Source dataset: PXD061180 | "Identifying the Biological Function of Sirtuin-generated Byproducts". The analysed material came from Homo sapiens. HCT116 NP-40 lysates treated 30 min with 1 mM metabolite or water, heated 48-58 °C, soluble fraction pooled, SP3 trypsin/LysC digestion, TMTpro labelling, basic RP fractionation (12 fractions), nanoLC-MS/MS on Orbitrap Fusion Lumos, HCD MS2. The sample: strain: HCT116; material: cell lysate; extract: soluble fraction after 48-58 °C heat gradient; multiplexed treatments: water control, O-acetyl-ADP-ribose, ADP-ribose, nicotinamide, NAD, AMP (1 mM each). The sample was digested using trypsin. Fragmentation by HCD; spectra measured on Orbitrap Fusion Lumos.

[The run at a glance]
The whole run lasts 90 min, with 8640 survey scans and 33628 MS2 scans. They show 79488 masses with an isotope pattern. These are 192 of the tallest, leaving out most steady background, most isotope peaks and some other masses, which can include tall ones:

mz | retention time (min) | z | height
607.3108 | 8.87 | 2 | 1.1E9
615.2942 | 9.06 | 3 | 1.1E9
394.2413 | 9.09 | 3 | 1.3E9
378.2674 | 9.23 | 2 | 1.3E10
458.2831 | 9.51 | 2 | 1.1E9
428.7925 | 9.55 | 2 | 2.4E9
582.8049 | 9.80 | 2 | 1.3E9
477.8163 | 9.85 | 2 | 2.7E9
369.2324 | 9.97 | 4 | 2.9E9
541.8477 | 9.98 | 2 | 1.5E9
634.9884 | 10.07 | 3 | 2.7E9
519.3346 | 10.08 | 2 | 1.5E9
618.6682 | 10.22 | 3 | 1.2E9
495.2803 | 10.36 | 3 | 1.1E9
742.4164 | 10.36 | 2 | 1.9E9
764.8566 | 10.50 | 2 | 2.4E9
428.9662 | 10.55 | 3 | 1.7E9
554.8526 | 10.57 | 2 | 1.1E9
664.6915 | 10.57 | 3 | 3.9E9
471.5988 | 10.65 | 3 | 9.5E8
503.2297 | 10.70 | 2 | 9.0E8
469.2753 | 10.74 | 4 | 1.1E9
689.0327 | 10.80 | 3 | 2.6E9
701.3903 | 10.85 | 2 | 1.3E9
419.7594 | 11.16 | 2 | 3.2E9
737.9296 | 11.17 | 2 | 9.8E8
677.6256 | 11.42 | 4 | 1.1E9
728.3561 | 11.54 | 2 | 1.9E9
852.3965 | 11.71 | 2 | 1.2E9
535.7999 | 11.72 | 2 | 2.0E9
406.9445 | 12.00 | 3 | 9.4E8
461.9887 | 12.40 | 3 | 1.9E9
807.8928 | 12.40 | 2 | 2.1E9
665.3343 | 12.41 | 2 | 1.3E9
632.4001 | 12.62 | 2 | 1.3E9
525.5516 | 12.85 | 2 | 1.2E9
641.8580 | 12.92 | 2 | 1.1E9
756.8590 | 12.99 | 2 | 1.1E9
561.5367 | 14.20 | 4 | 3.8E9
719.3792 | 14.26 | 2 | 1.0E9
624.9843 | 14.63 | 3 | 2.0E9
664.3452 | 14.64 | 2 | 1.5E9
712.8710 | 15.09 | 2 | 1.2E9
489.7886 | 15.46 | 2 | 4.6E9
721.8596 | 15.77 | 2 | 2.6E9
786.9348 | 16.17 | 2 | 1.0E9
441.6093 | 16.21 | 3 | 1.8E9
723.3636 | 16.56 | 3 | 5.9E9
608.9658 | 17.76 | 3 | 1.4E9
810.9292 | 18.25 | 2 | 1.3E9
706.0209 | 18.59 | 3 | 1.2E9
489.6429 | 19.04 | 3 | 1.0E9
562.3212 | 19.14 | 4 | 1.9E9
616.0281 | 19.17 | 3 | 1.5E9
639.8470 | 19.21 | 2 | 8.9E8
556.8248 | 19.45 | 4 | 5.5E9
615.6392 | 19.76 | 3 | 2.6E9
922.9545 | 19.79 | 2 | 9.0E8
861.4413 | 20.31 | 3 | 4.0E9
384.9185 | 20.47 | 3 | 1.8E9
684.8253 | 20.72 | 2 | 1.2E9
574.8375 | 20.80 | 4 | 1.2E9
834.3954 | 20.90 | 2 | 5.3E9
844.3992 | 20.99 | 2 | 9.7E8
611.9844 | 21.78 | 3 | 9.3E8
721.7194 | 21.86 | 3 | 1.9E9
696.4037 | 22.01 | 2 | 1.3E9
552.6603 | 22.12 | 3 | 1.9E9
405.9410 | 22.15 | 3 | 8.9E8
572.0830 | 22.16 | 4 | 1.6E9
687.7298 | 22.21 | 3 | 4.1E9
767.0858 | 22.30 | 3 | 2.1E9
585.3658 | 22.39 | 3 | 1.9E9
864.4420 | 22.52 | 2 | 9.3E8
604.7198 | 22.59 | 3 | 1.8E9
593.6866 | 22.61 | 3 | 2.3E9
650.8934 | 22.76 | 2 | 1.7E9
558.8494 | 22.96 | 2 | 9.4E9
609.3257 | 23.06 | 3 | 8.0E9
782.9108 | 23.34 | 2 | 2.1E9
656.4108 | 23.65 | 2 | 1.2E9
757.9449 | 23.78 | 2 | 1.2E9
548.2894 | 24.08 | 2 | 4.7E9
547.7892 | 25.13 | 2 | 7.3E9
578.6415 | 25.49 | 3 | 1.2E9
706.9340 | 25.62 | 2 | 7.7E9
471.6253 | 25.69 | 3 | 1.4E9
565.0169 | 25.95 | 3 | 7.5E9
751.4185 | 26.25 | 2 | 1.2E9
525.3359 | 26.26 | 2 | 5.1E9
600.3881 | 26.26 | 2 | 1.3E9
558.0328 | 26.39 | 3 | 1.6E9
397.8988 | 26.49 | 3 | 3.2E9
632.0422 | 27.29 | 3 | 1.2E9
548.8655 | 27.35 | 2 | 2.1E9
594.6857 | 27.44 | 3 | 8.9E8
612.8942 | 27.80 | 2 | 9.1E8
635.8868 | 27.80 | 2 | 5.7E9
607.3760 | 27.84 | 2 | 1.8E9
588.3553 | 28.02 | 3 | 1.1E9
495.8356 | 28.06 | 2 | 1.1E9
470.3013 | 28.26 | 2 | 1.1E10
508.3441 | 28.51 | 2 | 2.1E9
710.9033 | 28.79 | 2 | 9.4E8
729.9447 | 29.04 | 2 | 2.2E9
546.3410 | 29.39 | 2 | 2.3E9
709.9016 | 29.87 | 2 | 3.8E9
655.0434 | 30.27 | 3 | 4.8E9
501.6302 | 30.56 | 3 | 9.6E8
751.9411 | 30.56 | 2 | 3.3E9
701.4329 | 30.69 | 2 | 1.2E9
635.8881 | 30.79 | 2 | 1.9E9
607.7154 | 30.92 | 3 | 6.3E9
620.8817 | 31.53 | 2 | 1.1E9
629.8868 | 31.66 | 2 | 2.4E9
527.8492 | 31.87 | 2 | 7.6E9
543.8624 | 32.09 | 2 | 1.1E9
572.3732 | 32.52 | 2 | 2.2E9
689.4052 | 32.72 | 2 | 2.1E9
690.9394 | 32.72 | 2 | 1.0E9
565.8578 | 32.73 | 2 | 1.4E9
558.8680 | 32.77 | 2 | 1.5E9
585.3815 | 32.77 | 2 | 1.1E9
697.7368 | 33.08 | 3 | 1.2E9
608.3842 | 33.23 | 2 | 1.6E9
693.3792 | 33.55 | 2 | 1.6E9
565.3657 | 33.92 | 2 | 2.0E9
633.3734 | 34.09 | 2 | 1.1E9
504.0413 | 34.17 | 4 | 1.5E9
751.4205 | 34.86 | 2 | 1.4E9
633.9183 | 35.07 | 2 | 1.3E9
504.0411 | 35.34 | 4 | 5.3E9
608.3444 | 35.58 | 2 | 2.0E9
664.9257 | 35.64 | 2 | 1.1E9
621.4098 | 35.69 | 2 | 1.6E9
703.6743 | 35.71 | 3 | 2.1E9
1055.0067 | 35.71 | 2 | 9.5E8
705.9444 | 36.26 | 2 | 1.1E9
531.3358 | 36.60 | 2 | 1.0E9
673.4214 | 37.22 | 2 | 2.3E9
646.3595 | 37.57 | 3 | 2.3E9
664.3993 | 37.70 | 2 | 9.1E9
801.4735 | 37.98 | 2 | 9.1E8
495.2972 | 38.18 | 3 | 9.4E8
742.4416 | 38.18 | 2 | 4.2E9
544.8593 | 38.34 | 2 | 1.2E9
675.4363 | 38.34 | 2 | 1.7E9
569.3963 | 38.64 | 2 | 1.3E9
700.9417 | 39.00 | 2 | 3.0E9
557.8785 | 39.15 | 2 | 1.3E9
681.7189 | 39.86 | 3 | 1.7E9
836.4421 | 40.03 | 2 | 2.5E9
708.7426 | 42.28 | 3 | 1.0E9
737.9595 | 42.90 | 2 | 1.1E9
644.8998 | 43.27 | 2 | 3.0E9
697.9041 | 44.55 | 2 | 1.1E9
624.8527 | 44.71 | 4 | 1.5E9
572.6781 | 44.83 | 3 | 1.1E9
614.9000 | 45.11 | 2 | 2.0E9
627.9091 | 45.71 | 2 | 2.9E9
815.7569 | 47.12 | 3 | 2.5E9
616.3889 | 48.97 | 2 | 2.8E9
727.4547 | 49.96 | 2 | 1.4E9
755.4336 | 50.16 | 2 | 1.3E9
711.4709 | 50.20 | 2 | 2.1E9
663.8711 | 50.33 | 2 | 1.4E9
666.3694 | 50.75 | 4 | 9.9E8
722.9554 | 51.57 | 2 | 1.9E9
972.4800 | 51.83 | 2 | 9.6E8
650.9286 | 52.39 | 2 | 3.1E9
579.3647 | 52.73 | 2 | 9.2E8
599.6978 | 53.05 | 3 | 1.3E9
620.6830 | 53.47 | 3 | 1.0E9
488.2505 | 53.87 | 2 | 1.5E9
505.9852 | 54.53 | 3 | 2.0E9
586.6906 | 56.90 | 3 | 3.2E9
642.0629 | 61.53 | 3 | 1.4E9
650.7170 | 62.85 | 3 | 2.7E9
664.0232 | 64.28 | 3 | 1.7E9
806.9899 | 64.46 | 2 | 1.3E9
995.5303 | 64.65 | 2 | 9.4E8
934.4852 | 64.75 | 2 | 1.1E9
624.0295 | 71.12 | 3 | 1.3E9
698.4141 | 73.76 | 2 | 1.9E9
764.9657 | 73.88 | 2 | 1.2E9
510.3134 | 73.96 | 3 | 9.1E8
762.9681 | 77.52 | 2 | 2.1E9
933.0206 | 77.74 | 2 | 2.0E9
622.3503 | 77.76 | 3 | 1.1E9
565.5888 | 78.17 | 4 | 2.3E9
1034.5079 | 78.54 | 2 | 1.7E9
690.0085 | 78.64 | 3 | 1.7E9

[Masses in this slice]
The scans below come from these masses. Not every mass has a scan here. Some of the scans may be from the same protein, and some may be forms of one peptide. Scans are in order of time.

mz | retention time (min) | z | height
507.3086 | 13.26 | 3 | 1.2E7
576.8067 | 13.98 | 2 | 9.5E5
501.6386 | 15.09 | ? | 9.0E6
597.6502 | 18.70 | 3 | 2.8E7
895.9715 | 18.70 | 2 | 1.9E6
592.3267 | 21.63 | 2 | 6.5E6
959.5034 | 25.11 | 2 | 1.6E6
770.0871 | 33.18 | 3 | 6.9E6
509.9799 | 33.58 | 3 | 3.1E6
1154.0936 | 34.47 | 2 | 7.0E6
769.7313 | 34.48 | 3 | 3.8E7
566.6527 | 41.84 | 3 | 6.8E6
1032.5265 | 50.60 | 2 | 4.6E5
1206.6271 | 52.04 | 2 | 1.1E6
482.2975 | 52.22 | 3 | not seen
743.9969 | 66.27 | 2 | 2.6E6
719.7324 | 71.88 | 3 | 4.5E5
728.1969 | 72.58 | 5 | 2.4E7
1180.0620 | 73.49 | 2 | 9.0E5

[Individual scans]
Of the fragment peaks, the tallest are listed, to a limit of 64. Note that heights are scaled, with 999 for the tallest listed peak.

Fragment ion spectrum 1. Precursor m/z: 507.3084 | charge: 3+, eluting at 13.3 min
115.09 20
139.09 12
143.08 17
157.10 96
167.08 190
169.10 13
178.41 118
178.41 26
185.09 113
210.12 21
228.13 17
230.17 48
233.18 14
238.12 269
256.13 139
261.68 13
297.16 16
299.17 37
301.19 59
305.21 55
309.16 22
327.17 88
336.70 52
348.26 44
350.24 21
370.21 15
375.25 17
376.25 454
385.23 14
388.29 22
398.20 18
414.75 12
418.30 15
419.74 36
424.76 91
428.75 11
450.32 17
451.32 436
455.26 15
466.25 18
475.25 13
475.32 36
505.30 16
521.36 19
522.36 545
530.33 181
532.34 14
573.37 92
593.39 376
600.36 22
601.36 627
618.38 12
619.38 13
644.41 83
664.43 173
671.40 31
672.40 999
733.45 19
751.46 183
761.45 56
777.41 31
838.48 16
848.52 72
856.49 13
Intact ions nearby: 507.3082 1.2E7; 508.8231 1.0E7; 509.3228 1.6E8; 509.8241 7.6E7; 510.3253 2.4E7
Ion assignments: 672.40 -> b5; 601.36 -> b4; 522.36 -> y2; 376.25 -> b1; 451.32 -> y1; 593.39 -> y3; 238.12 -> APS-18 internal; 167.08 -> PS-18 internal; 751.46 -> y5; 530.33 -> b3; 664.43 -> y4; 256.13 -> APS internal; 185.09 -> PS internal; 157.10 -> PS-28 internal; 573.37 -> a4; 424.76 -> y6^2; 327.17 -> AAPS internal; 644.41 -> a5; 848.52 -> y6; 305.21 -> tag ion; 348.26 -> a1; 115.09 -> AA-28 internal; 733.45 -> y5-18; 398.20 -> PSAAA internal; 143.08 -> AA internal; 297.16 -> PGAA internal; 838.48 -> b7-18; 169.10 -> AP internal; 856.49 -> b7; 261.68 -> y2^2
Interpretation: [+304.2071]-APGAAPSAAAK[+304.2071] (high)

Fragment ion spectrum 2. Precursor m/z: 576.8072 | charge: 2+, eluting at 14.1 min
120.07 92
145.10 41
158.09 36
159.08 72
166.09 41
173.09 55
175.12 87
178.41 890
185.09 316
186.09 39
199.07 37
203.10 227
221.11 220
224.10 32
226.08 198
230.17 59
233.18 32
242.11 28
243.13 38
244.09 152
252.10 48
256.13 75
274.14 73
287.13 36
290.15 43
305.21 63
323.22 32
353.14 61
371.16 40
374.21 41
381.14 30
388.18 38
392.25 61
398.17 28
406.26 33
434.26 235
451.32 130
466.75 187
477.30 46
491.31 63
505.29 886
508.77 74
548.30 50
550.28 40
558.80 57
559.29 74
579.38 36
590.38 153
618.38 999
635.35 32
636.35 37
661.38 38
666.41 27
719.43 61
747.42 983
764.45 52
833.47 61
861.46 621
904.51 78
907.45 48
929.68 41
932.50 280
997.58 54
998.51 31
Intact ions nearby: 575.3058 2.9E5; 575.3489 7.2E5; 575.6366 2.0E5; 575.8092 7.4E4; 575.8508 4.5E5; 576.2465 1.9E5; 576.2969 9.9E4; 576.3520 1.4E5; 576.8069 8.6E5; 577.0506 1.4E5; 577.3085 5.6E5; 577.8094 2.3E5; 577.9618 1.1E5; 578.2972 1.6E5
Ion assignments: 618.38 -> b3; 747.42 -> b4; 505.29 -> b2; 861.46 -> b5; 932.50 -> b6; 434.26 -> b1; 203.10 -> y2-18; 221.11 -> y2; 226.08 -> EN-18 internal; 590.38 -> a3; 244.09 -> EN internal; 120.07 -> y1; 904.51 -> a6; 274.14 -> y3-18; 305.21 -> tag ion; 833.47 -> a5; 719.43 -> a4; 173.09 -> AT internal; 477.30 -> a2; 145.10 -> AT-28 internal; 186.09 -> NA internal; 388.18 -> y4-18; 243.13 -> IE internal; 158.09 -> NA-28 internal; 287.13 -> NAT internal; 406.26 -> a1
Interpretation: [+304.2071]-EAIENATT (high)

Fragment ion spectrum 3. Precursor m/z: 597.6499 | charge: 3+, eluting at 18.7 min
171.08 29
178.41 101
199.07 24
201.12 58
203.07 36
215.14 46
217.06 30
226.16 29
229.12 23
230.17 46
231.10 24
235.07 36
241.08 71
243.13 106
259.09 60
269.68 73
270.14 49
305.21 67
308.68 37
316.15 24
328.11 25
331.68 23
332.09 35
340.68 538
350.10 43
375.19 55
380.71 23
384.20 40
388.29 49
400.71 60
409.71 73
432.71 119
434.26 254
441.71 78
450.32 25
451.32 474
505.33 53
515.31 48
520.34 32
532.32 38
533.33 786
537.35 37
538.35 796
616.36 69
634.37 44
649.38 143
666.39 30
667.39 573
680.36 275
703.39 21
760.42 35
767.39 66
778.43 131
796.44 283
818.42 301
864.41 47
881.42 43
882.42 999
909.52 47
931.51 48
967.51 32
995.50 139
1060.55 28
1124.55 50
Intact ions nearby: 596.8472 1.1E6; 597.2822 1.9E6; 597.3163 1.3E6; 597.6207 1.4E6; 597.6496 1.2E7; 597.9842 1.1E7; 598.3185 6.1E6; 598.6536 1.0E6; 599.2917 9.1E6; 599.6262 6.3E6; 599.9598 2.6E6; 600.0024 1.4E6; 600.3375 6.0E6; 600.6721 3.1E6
Ion assignments: 882.42 -> b5; 538.35 -> y2; 533.33 -> b2; 667.39 -> y3; 451.32 -> y1; 818.42 -> b5-64; 796.44 -> y4; 680.36 -> b3; 434.26 -> b1; 649.38 -> y3-18; 995.50 -> b6; 778.43 -> y4-18; 243.13 -> LE internal; 269.68 -> y2^2; 241.08 -> EE-18 internal; 616.36 -> b3-64; 305.21 -> tag ion; 767.39 -> b4; 259.09 -> EE internal; 201.12 -> DL-28 internal; 505.33 -> a2; 1124.55 -> b7; 931.51 -> b6-64; 515.31 -> b2-18; 909.52 -> y5; 864.41 -> b5-18; 215.14 -> LE-28 internal; 350.10 -> M[+15.9949]SD internal; 235.07 -> M[+15.9949]S internal; 203.07 -> SD internal; 332.09 -> M[+15.9949]SD-18 internal; 967.51 -> a6; 520.34 -> y2-18; 217.06 -> M[+15.9949]S-18 internal; 226.16 -> y1^2; 1060.55 -> b7-64; 231.10 -> EE-28 internal; 316.15 -> SDL internal; 229.12 -> DL internal; 703.39 -> b4-64
Interpretation: [+304.2071]-EVM[+15.9949]SDLEESK[+304.2071] (high)

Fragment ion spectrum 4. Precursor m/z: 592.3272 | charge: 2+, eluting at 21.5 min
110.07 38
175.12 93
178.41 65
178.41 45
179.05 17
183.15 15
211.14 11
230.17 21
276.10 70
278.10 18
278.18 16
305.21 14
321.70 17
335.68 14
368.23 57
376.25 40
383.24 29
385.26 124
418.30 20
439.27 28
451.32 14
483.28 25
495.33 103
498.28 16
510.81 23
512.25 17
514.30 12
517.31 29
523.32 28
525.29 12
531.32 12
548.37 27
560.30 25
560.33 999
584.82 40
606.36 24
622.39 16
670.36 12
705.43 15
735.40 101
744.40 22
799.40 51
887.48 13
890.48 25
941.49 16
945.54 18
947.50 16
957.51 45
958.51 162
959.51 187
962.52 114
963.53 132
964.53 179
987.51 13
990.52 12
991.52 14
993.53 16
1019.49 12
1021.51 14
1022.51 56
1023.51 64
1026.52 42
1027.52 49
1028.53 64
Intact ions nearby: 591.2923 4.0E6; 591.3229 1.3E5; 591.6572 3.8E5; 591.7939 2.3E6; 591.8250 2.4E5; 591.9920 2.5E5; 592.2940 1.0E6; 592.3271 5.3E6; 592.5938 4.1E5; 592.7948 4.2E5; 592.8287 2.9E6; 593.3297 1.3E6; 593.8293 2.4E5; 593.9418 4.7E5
Ion assignments: 560.33 -> precursor-64^2; 385.26 -> y3; 495.33 -> a2; 735.40 -> b4-64; 175.12 -> y1; 368.23 -> y3-17; 799.40 -> b4; 376.25 -> b1; 523.32 -> b2; 606.36 -> b3-64; 744.40 -> y6-64; 945.54 -> b6-64; 991.52 -> b6-18; 305.21 -> tag ion; 670.36 -> b3; 514.30 -> y4
Interpretation: [+304.2071]-AFM[+15.9949]EPLR (fairly high)

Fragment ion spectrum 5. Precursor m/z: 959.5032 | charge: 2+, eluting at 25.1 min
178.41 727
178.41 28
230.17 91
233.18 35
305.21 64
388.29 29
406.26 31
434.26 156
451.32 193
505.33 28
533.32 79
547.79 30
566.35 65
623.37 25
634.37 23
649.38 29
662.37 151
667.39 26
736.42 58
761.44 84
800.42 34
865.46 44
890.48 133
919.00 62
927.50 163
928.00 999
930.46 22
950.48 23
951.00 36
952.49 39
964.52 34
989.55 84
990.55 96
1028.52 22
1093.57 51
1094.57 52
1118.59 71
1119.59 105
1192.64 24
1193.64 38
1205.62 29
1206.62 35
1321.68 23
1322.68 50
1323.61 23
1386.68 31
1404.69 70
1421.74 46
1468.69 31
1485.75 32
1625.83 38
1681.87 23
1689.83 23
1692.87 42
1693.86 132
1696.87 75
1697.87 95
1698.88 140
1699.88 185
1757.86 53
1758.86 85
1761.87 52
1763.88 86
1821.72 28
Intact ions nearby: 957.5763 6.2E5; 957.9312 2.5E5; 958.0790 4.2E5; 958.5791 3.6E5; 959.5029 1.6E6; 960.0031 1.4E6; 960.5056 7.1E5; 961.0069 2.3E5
Ion assignments: 451.32 -> y1; 927.50 -> precursor-64^2; 434.26 -> b1; 662.37 -> b3; 890.48 -> b5; 990.55 -> b6 13C; 989.55 -> b6; 761.44 -> b4; 533.32 -> b2; 1118.59 -> b7; 566.35 -> y2; 305.21 -> tag ion; 736.42 -> y4-64; 1094.57 -> y7-64 13C; 1093.57 -> y7-64; 865.46 -> y5-64; 1206.62 -> b8 13C; 964.52 -> y6-64; 800.42 -> y4; 406.26 -> a1; 649.38 -> y3-64; 1205.62 -> b8; 505.33 -> a2; 1192.64 -> y8-64; 634.37 -> a3; 1321.68 -> y9-64; 1028.52 -> y6
Interpretation: [+304.2071]-EVEVEVESM[+15.9949]DK[+304.2071] (high)

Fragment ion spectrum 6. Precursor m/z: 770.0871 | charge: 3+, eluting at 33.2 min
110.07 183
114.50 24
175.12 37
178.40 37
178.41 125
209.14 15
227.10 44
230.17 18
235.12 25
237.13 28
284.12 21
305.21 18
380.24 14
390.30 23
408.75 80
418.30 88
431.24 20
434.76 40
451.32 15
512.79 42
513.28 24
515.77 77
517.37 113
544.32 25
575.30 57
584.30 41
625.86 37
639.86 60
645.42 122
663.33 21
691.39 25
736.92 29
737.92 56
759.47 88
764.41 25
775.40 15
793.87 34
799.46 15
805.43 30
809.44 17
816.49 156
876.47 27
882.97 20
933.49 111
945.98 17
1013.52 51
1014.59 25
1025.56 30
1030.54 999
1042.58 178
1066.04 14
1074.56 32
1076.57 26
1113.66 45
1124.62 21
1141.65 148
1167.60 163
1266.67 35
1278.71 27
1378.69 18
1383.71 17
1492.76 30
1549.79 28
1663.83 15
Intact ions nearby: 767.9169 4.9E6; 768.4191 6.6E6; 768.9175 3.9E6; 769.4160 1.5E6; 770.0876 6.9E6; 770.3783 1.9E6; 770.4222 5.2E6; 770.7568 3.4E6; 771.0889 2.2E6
Ion assignments: 1030.54 -> y9; 110.07 -> H immonium; 1042.58 -> b7; 1167.60 -> y10; 816.49 -> b5; 1141.65 -> b8; 645.42 -> b3; 517.37 -> b2; 933.49 -> y8; 759.47 -> b4; 418.30 -> b1; 515.77 -> y9^2; 639.86 -> b9^2; 1013.52 -> y9-17; 1113.66 -> a8; 227.10 -> PE internal; 584.30 -> y10^2; 175.12 -> y1; 1266.67 -> y11; 805.43 -> y6; 1025.56 -> b7-17; 1492.76 -> y13; 1549.79 -> y14; 237.13 -> VH internal; 1278.71 -> b9; 876.47 -> y7; 235.12 -> HP internal; 1014.59 -> a7; 691.39 -> y5; 764.41 -> precursor-17^3; 544.32 -> y4; 390.30 -> a1; 284.12 -> GPE internal; 1124.62 -> b8-17; 431.24 -> y3; 882.97 -> b14^2; 305.21 -> tag ion; 1378.69 -> y12-17; 945.98 -> y17^2; 809.44 -> b13^2; 209.14 -> VH-28 internal; 799.46 -> b5-17; 1663.83 -> y15; 775.40 -> y14^2
Interpretation: [+304.2071]-LVQNGPEVHPGANFIQQR (high)

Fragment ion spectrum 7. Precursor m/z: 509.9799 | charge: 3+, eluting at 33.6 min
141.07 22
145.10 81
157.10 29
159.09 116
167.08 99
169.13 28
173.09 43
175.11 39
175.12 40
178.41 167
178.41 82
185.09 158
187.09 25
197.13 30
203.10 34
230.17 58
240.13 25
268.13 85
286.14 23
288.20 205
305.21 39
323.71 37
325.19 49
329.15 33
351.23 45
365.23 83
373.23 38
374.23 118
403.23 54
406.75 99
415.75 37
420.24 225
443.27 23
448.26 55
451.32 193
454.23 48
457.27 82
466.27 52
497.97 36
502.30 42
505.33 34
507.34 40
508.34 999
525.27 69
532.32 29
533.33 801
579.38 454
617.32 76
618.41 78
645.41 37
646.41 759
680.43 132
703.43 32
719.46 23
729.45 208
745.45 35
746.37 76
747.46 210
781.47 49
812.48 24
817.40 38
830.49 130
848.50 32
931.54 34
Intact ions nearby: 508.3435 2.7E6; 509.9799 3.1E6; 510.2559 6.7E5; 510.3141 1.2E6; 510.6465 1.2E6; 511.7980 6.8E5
Ion assignments: 508.34 -> y2; 533.33 -> b2; 646.41 -> b3; 579.38 -> y3; 420.24 -> b1; 747.46 -> b4; 729.45 -> b4-18; 451.32 -> y1; 185.09 -> TT-18 internal; 680.43 -> y4; 830.49 -> b5-18; 145.10 -> TA-28 internal; 618.41 -> a3; 781.47 -> y5; 173.09 -> TA internal; 175.11 -> TT-28 internal; 305.21 -> tag ion; 931.54 -> b6-18; 505.33 -> a2; 203.10 -> TT internal; 848.50 -> b5; 719.46 -> a4
Interpretation: [+304.2071]-DLLTTTAGK[+304.2071] (high)

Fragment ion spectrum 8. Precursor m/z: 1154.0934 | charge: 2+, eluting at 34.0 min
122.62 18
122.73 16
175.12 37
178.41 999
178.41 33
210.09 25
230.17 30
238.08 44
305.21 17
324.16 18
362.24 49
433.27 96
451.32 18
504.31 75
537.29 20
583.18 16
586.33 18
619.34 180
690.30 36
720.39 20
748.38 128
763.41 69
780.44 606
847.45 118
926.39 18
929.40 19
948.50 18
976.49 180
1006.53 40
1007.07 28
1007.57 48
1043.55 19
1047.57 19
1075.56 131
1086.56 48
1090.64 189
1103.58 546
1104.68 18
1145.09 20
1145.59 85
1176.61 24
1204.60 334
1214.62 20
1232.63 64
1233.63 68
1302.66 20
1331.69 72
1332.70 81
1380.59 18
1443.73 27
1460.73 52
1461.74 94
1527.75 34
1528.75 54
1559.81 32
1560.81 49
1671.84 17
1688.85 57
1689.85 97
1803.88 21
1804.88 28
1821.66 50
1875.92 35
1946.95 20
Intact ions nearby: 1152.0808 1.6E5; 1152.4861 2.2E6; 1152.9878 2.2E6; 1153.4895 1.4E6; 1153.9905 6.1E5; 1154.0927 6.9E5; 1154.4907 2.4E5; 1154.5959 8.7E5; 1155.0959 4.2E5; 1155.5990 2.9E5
Ion assignments: 780.44 -> y8; 1103.58 -> y11; 1204.60 -> b9; 976.49 -> b7; 619.34 -> b4; 1075.56 -> b8; 748.38 -> b5; 847.45 -> b6; 1689.85 -> y16 13C; 433.27 -> b2; 1145.59 -> precursor-17^2; 1332.70 -> y13 13C; 504.31 -> b3; 1331.69 -> y13; 763.41 -> y8-17; 1233.63 -> y12 13C; 1232.63 -> y12; 1688.85 -> y16; 1528.75 -> b12 13C; 1460.73 -> y14; 1560.81 -> y15 13C; 362.24 -> b1; 1086.56 -> y11-17; 1006.53 -> y10; 175.12 -> y1; 1875.92 -> b16; 1527.75 -> b12; 1559.81 -> y15; 1804.88 -> y17 13C; 1176.61 -> a9; 1803.88 -> y17; 1214.62 -> y12-18; 1145.09 -> precursor-18^2; 1047.57 -> a8; 586.33 -> y6; 324.16 -> EPP internal; 948.50 -> a7; 305.21 -> tag ion
Interpretation: [+304.2071]-GAADEVEVEPPEPPGPVASR (high)

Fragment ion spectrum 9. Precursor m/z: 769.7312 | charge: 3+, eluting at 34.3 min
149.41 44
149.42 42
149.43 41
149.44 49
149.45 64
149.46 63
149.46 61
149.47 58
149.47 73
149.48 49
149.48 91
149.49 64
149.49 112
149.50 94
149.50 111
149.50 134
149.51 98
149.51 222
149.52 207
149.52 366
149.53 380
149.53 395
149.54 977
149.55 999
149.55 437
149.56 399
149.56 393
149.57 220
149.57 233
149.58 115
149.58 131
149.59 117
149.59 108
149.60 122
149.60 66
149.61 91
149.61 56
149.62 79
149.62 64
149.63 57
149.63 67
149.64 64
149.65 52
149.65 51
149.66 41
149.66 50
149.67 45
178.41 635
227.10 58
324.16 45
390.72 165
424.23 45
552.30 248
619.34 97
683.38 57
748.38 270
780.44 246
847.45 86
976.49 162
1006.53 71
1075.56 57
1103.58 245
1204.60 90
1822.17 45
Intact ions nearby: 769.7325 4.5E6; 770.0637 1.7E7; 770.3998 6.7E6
The same neutral mass as scan 8, at another charge and at about the same time. Recurring here: that scan's b5, b6, b7, b8, b9, y8, y10 and y11.
Ion assignments: 748.38 -> b5; 552.30 -> y11^2; 780.44 -> y8; 1103.58 -> y11; 390.72 -> y8^2; 976.49 -> b7; 619.34 -> b4; 1204.60 -> b9; 847.45 -> b6; 1006.53 -> y10; 1075.56 -> b8; 683.38 -> y7
Interpretation: [+304.2071]-GAADEVEVEPPEPPGPVASR (fairly high)

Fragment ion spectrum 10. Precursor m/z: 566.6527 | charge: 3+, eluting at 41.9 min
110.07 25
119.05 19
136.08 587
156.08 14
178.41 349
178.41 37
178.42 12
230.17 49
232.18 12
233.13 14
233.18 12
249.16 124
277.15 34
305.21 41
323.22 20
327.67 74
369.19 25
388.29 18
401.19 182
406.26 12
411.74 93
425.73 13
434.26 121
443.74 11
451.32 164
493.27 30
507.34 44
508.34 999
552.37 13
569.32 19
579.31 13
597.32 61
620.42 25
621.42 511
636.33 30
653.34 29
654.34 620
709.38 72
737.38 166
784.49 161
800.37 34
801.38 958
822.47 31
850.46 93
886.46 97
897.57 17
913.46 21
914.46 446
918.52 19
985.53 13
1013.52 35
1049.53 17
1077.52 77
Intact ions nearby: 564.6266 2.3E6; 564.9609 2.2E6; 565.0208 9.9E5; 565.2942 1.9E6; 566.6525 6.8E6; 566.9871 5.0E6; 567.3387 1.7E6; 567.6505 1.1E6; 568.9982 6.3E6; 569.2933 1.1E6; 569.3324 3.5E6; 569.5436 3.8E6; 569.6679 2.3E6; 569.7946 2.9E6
Ion assignments: 508.34 -> y2; 801.38 -> b4; 654.34 -> b3; 136.08 -> Y immonium; 621.42 -> y3; 914.46 -> b5; 737.38 -> b4-64; 451.32 -> y1; 784.49 -> y4; 249.16 -> IY-28 internal; 434.26 -> b1; 886.46 -> a5; 850.46 -> b5-64; 1077.52 -> b6; 597.32 -> b2; 305.21 -> tag ion; 1013.52 -> b6-64; 277.15 -> IY internal; 636.33 -> b3-18; 569.32 -> a2; 1049.53 -> a6; 897.57 -> y5; 579.31 -> b2-18; 406.26 -> a1
Interpretation: [+304.2071]-EYGM[+15.9949]IYLGK[+304.2071] (high)

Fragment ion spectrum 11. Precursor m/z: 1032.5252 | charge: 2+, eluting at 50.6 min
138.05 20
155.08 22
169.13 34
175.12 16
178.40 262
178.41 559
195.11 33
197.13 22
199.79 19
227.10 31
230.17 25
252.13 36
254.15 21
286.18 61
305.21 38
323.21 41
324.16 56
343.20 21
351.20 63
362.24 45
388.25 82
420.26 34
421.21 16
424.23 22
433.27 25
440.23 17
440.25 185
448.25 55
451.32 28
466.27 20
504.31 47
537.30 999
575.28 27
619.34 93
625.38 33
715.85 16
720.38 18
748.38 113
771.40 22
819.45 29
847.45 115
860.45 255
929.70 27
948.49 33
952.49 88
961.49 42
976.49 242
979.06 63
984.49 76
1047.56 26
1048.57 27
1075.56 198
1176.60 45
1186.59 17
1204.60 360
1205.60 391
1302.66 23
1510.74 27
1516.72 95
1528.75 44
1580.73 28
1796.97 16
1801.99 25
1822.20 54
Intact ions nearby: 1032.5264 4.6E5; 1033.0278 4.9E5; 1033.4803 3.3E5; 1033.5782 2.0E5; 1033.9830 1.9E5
Compared with scan 9, the neutral mass is about 243.14 Da lighter. Recurring here: that scan's b4, b5, b6, b7, b8 and b9. Shifted by that mass: that scan's y7 to 440.25 (y5 here), y8 to 537.30 (y6 here), y11 to 860.45 (y9 here).
Ion assignments: 537.30 -> y6; 1205.60 -> b9 13C; 1204.60 -> b9; 860.45 -> y9; 976.49 -> b7; 1075.56 -> b8; 440.25 -> y5; 847.45 -> b6; 748.38 -> b5; 619.34 -> b4; 351.20 -> PGPV internal; 286.18 -> y3; 324.16 -> EPP internal; 448.25 -> PPGPV internal; 504.31 -> b3; 362.24 -> b1; 1176.60 -> a9; 305.21 -> tag ion; 252.13 -> PPG internal; 169.13 -> PV-28 internal; 195.11 -> PP internal; 948.49 -> a7; 227.10 -> EP internal; 819.45 -> a6; 575.28 -> PPEPPG internal; 1048.57 -> a8 13C; 1047.56 -> a8; 433.27 -> b2; 155.08 -> PG internal; 197.13 -> PV internal; 343.20 -> y4; 254.15 -> GPV internal; 720.38 -> a5; 1186.59 -> b9-18; 421.21 -> PPEP internal
Interpretation: [+304.2071]-GAADEVEVEPPEPPGPVA (high)

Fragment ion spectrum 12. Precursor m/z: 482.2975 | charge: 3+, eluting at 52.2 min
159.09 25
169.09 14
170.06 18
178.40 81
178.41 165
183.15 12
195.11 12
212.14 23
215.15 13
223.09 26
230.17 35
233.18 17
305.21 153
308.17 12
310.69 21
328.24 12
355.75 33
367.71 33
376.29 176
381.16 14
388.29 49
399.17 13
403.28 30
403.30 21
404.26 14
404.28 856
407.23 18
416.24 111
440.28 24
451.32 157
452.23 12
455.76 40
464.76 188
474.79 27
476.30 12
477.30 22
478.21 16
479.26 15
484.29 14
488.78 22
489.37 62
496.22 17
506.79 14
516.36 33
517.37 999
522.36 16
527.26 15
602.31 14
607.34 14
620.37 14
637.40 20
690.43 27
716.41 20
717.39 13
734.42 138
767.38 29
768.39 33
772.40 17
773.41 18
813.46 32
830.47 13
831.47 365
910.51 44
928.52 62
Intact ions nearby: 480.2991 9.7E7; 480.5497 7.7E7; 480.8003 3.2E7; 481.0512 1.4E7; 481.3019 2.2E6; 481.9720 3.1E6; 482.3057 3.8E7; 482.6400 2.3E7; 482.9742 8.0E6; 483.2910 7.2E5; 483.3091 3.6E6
Ion assignments: 517.37 -> b2; 404.28 -> b1; 831.47 -> y4; 464.76 -> y5^2; 376.29 -> a1; 451.32 -> y1; 305.21 -> tag ion; 734.42 -> y3; 416.24 -> y4^2; 489.37 -> a2; 928.52 -> y5; 367.71 -> y3^2; 813.46 -> y4-18; 159.09 -> W immonium; 310.69 -> y2-17^2; 637.40 -> y2; 716.41 -> y3-18; 478.21 -> PPN[-17.0265]W internal; 381.16 -> PN[-17.0265]W internal; 620.37 -> y2-17; 717.39 -> y3-17; 195.11 -> PP internal; 476.30 -> precursor-18^3
Interpretation: [+304.2071]-VLPPN[-17.0265]WK[+304.2071] (medium)

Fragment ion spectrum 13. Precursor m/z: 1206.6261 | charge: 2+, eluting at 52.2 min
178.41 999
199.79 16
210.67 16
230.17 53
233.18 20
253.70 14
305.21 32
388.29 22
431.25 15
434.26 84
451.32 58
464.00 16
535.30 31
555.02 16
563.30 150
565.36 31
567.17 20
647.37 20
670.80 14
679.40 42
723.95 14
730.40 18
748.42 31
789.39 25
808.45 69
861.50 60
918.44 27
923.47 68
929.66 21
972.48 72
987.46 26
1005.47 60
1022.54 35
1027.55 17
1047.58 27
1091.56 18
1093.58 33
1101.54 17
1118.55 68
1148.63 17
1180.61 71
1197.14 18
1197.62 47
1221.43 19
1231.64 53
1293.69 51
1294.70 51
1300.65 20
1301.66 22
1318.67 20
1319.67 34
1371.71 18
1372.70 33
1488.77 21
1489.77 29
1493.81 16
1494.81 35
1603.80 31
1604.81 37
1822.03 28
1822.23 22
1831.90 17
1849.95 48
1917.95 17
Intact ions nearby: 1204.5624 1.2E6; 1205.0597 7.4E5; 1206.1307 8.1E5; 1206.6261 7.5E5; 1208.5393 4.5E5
Ion assignments: 563.30 -> b2; 434.26 -> b1; 1180.61 -> y8; 808.45 -> y4; 923.47 -> y5; 1118.55 -> b7; 1005.47 -> b6; 451.32 -> y1; 1231.64 -> b8; 1294.70 -> y9 13C; 1293.69 -> y9; 1197.62 -> precursor-17^2; 679.40 -> y3; 1604.81 -> b12 13C; 1022.54 -> y6; 1494.81 -> y11 13C; 1319.67 -> b9 13C; 1093.58 -> y7; 305.21 -> tag ion; 1603.80 -> b12; 535.30 -> a2; 565.36 -> y2; 1489.77 -> b11 13C; 918.44 -> b5; 987.46 -> b6-18; 789.39 -> b4; 1301.66 -> b9-18 13C; 1488.77 -> b11; 1300.65 -> b9-18; 1318.67 -> b9; 1493.81 -> y11
Interpretation: [+304.2071]-EEPEESIISAVDENNK[+304.2071] at M+1 (high)

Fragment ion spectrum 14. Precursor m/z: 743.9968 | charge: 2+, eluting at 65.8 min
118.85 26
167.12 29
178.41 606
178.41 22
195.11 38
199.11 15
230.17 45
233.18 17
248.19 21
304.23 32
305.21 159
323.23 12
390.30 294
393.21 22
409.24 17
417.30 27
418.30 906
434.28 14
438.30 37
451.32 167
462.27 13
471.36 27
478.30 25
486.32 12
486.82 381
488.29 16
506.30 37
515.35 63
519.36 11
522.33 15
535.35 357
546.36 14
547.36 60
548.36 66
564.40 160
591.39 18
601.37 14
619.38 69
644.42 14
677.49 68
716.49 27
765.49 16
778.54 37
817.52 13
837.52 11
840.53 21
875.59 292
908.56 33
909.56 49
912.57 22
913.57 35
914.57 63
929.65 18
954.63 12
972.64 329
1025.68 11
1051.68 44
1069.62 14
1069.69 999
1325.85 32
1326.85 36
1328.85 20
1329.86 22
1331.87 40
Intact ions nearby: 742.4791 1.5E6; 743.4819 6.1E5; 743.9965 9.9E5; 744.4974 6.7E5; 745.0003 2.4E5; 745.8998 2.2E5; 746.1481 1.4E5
Ion assignments: 1069.69 -> y7; 418.30 -> b1; 486.82 -> y6^2; 535.35 -> y7^2; 972.64 -> y6; 390.30 -> a1; 875.59 -> y5; 451.32 -> y1; 564.40 -> y2; 305.21 -> tag ion; 619.38 -> PPPTIL internal; 677.49 -> y3; 515.35 -> b2; 1051.68 -> y7-18; 195.11 -> PP internal; 438.30 -> y5^2; 778.54 -> y4; 506.30 -> PPPTI internal; 167.12 -> PP-28 internal; 393.21 -> PPPT internal; 409.24 -> PPTI internal; 522.33 -> PPTIL internal; 199.11 -> PT internal; 954.63 -> y6-18
Interpretation: [+304.2071]-LPPPTILK[+304.2071] (high)

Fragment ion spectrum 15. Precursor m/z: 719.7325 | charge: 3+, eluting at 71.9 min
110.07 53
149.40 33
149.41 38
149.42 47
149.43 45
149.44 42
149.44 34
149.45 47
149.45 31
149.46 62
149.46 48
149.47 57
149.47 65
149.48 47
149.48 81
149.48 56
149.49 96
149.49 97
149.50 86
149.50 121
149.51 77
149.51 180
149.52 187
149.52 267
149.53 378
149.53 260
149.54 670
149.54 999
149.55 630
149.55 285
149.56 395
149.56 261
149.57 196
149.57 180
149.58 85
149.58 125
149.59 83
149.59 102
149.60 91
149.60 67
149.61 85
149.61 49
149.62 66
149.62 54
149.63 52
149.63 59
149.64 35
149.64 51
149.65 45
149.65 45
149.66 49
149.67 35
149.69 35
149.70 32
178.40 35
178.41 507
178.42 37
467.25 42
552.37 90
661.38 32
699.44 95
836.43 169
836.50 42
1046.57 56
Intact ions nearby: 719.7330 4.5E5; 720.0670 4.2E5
Ion assignments: 836.43 -> b5; 699.44 -> y3; 552.37 -> y2; 1046.57 -> b7; 110.07 -> H immonium; 836.50 -> y4; 661.38 -> y8^2
Interpretation: [+304.2071]-LSTDDPLQFHFTK[+304.2071] (medium)

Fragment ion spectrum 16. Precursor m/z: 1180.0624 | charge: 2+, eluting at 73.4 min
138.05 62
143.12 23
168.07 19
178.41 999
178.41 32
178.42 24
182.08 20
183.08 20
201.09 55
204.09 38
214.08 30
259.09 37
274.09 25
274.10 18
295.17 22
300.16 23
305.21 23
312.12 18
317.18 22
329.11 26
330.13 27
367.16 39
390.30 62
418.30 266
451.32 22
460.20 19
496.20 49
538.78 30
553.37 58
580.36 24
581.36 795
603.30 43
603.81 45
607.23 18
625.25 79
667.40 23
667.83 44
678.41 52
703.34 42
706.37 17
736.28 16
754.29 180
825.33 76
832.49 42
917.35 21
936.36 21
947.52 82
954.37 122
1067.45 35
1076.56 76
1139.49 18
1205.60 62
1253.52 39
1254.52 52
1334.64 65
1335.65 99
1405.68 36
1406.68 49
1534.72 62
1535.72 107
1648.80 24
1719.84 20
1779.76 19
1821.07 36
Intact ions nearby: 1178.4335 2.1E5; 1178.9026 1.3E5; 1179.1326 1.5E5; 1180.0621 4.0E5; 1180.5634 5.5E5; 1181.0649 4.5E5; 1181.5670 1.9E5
Ion assignments: 581.36 -> b2; 418.30 -> b1; 1535.72 -> b11 13C; 1335.65 -> b9 13C; 947.52 -> b6; 625.25 -> PPGDEE internal; 1076.56 -> b7; 1334.64 -> b9; 1534.72 -> b11; 390.30 -> a1; 1205.60 -> b8; 553.37 -> a2; 678.41 -> b3; 496.20 -> PPGDE internal; 1406.68 -> b10 13C; 832.49 -> b5; 367.16 -> PPGD internal; 1405.68 -> b10; 330.13 -> EEA internal; 300.16 -> LAD internal; 305.21 -> tag ion; 295.17 -> y2; 182.08 -> y1; 274.10 -> ADS internal; 312.12 -> EEA-18 internal
Interpretation: [+304.2071]-LYPPGDEEEAELADSSGLY (high)

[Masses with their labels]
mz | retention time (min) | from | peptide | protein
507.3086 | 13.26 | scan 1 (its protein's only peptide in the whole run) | [+304.2071]-APGAAPSAAAK[+304.2071] | KLF16 (rests on one peptide)
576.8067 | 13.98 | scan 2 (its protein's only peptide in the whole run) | [+304.2071]-EAIENATT | CHMP4A (rests on one peptide)
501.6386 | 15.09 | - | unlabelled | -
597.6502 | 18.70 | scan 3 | [+304.2071]-EVM[+15.9949]SDLEESK[+304.2071] | AMPD2
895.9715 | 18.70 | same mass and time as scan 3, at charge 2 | [+304.2071]-EVM[+15.9949]SDLEESK[+304.2071] | AMPD2
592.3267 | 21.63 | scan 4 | [+304.2071]-AFM[+15.9949]EPLR | JMJD1C
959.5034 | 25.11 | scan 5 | [+304.2071]-EVEVEVESM[+15.9949]DK[+304.2071] | SND1
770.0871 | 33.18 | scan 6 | [+304.2071]-LVQNGPEVHPGANFIQQR | POLR3A
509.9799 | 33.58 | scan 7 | [+304.2071]-DLLTTTAGK[+304.2071] | JMJD1C
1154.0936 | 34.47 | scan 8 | [+304.2071]-GAADEVEVEPPEPPGPVASR | NFATC2IP
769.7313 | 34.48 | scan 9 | [+304.2071]-GAADEVEVEPPEPPGPVASR | NFATC2IP
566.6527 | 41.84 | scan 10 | [+304.2071]-EYGM[+15.9949]IYLGK[+304.2071] | SND1
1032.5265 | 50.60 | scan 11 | [+304.2071]-GAADEVEVEPPEPPGPVA | NFATC2IP
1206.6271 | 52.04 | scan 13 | [+304.2071]-EEPEESIISAVDENNK[+304.2071] at M+1 | JMJD1C
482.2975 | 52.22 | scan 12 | [+304.2071]-VLPPN[-17.0265]WK[+304.2071] (uncertain) | RPS13 (or a close relative), if the peptide is right
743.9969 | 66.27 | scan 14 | [+304.2071]-LPPPTILK[+304.2071] | POLR3A
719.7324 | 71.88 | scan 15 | [+304.2071]-LSTDDPLQFHFTK[+304.2071] (uncertain) | AMPD2, if the peptide is right
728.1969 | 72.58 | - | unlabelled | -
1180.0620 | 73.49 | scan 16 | [+304.2071]-LYPPGDEEEAELADSSGLY | NFATC2IP

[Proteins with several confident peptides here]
- Scans 4, 7 and 13: 3 peptides of Probable JmjC domain-containing histone demethylation protein 2C (JMJD1C, Q15652). These scans cover residues 962-968, 2068-2076 and 2137-2152 of its 2540 residues.
- Scans 5 and 10: 2 peptides of Staphylococcal nuclease domain-containing protein 1 (SND1, Q7KZF4). These scans cover residues 108-116 and 593-603 of its 910 residues.
- Scans 6 and 14: 2 peptides of DNA-directed RNA polymerase III subunit RPC1 (POLR3A, O14802). These scans cover residues 407-424 and 583-590 of its 1390 residues.
- Scans 8, 9, 11 and 16: 3 peptides of NFATC2-interacting protein (NFATC2IP, Q8NCF5). These scans cover residues 66-85 and 146-164 of its 419 residues.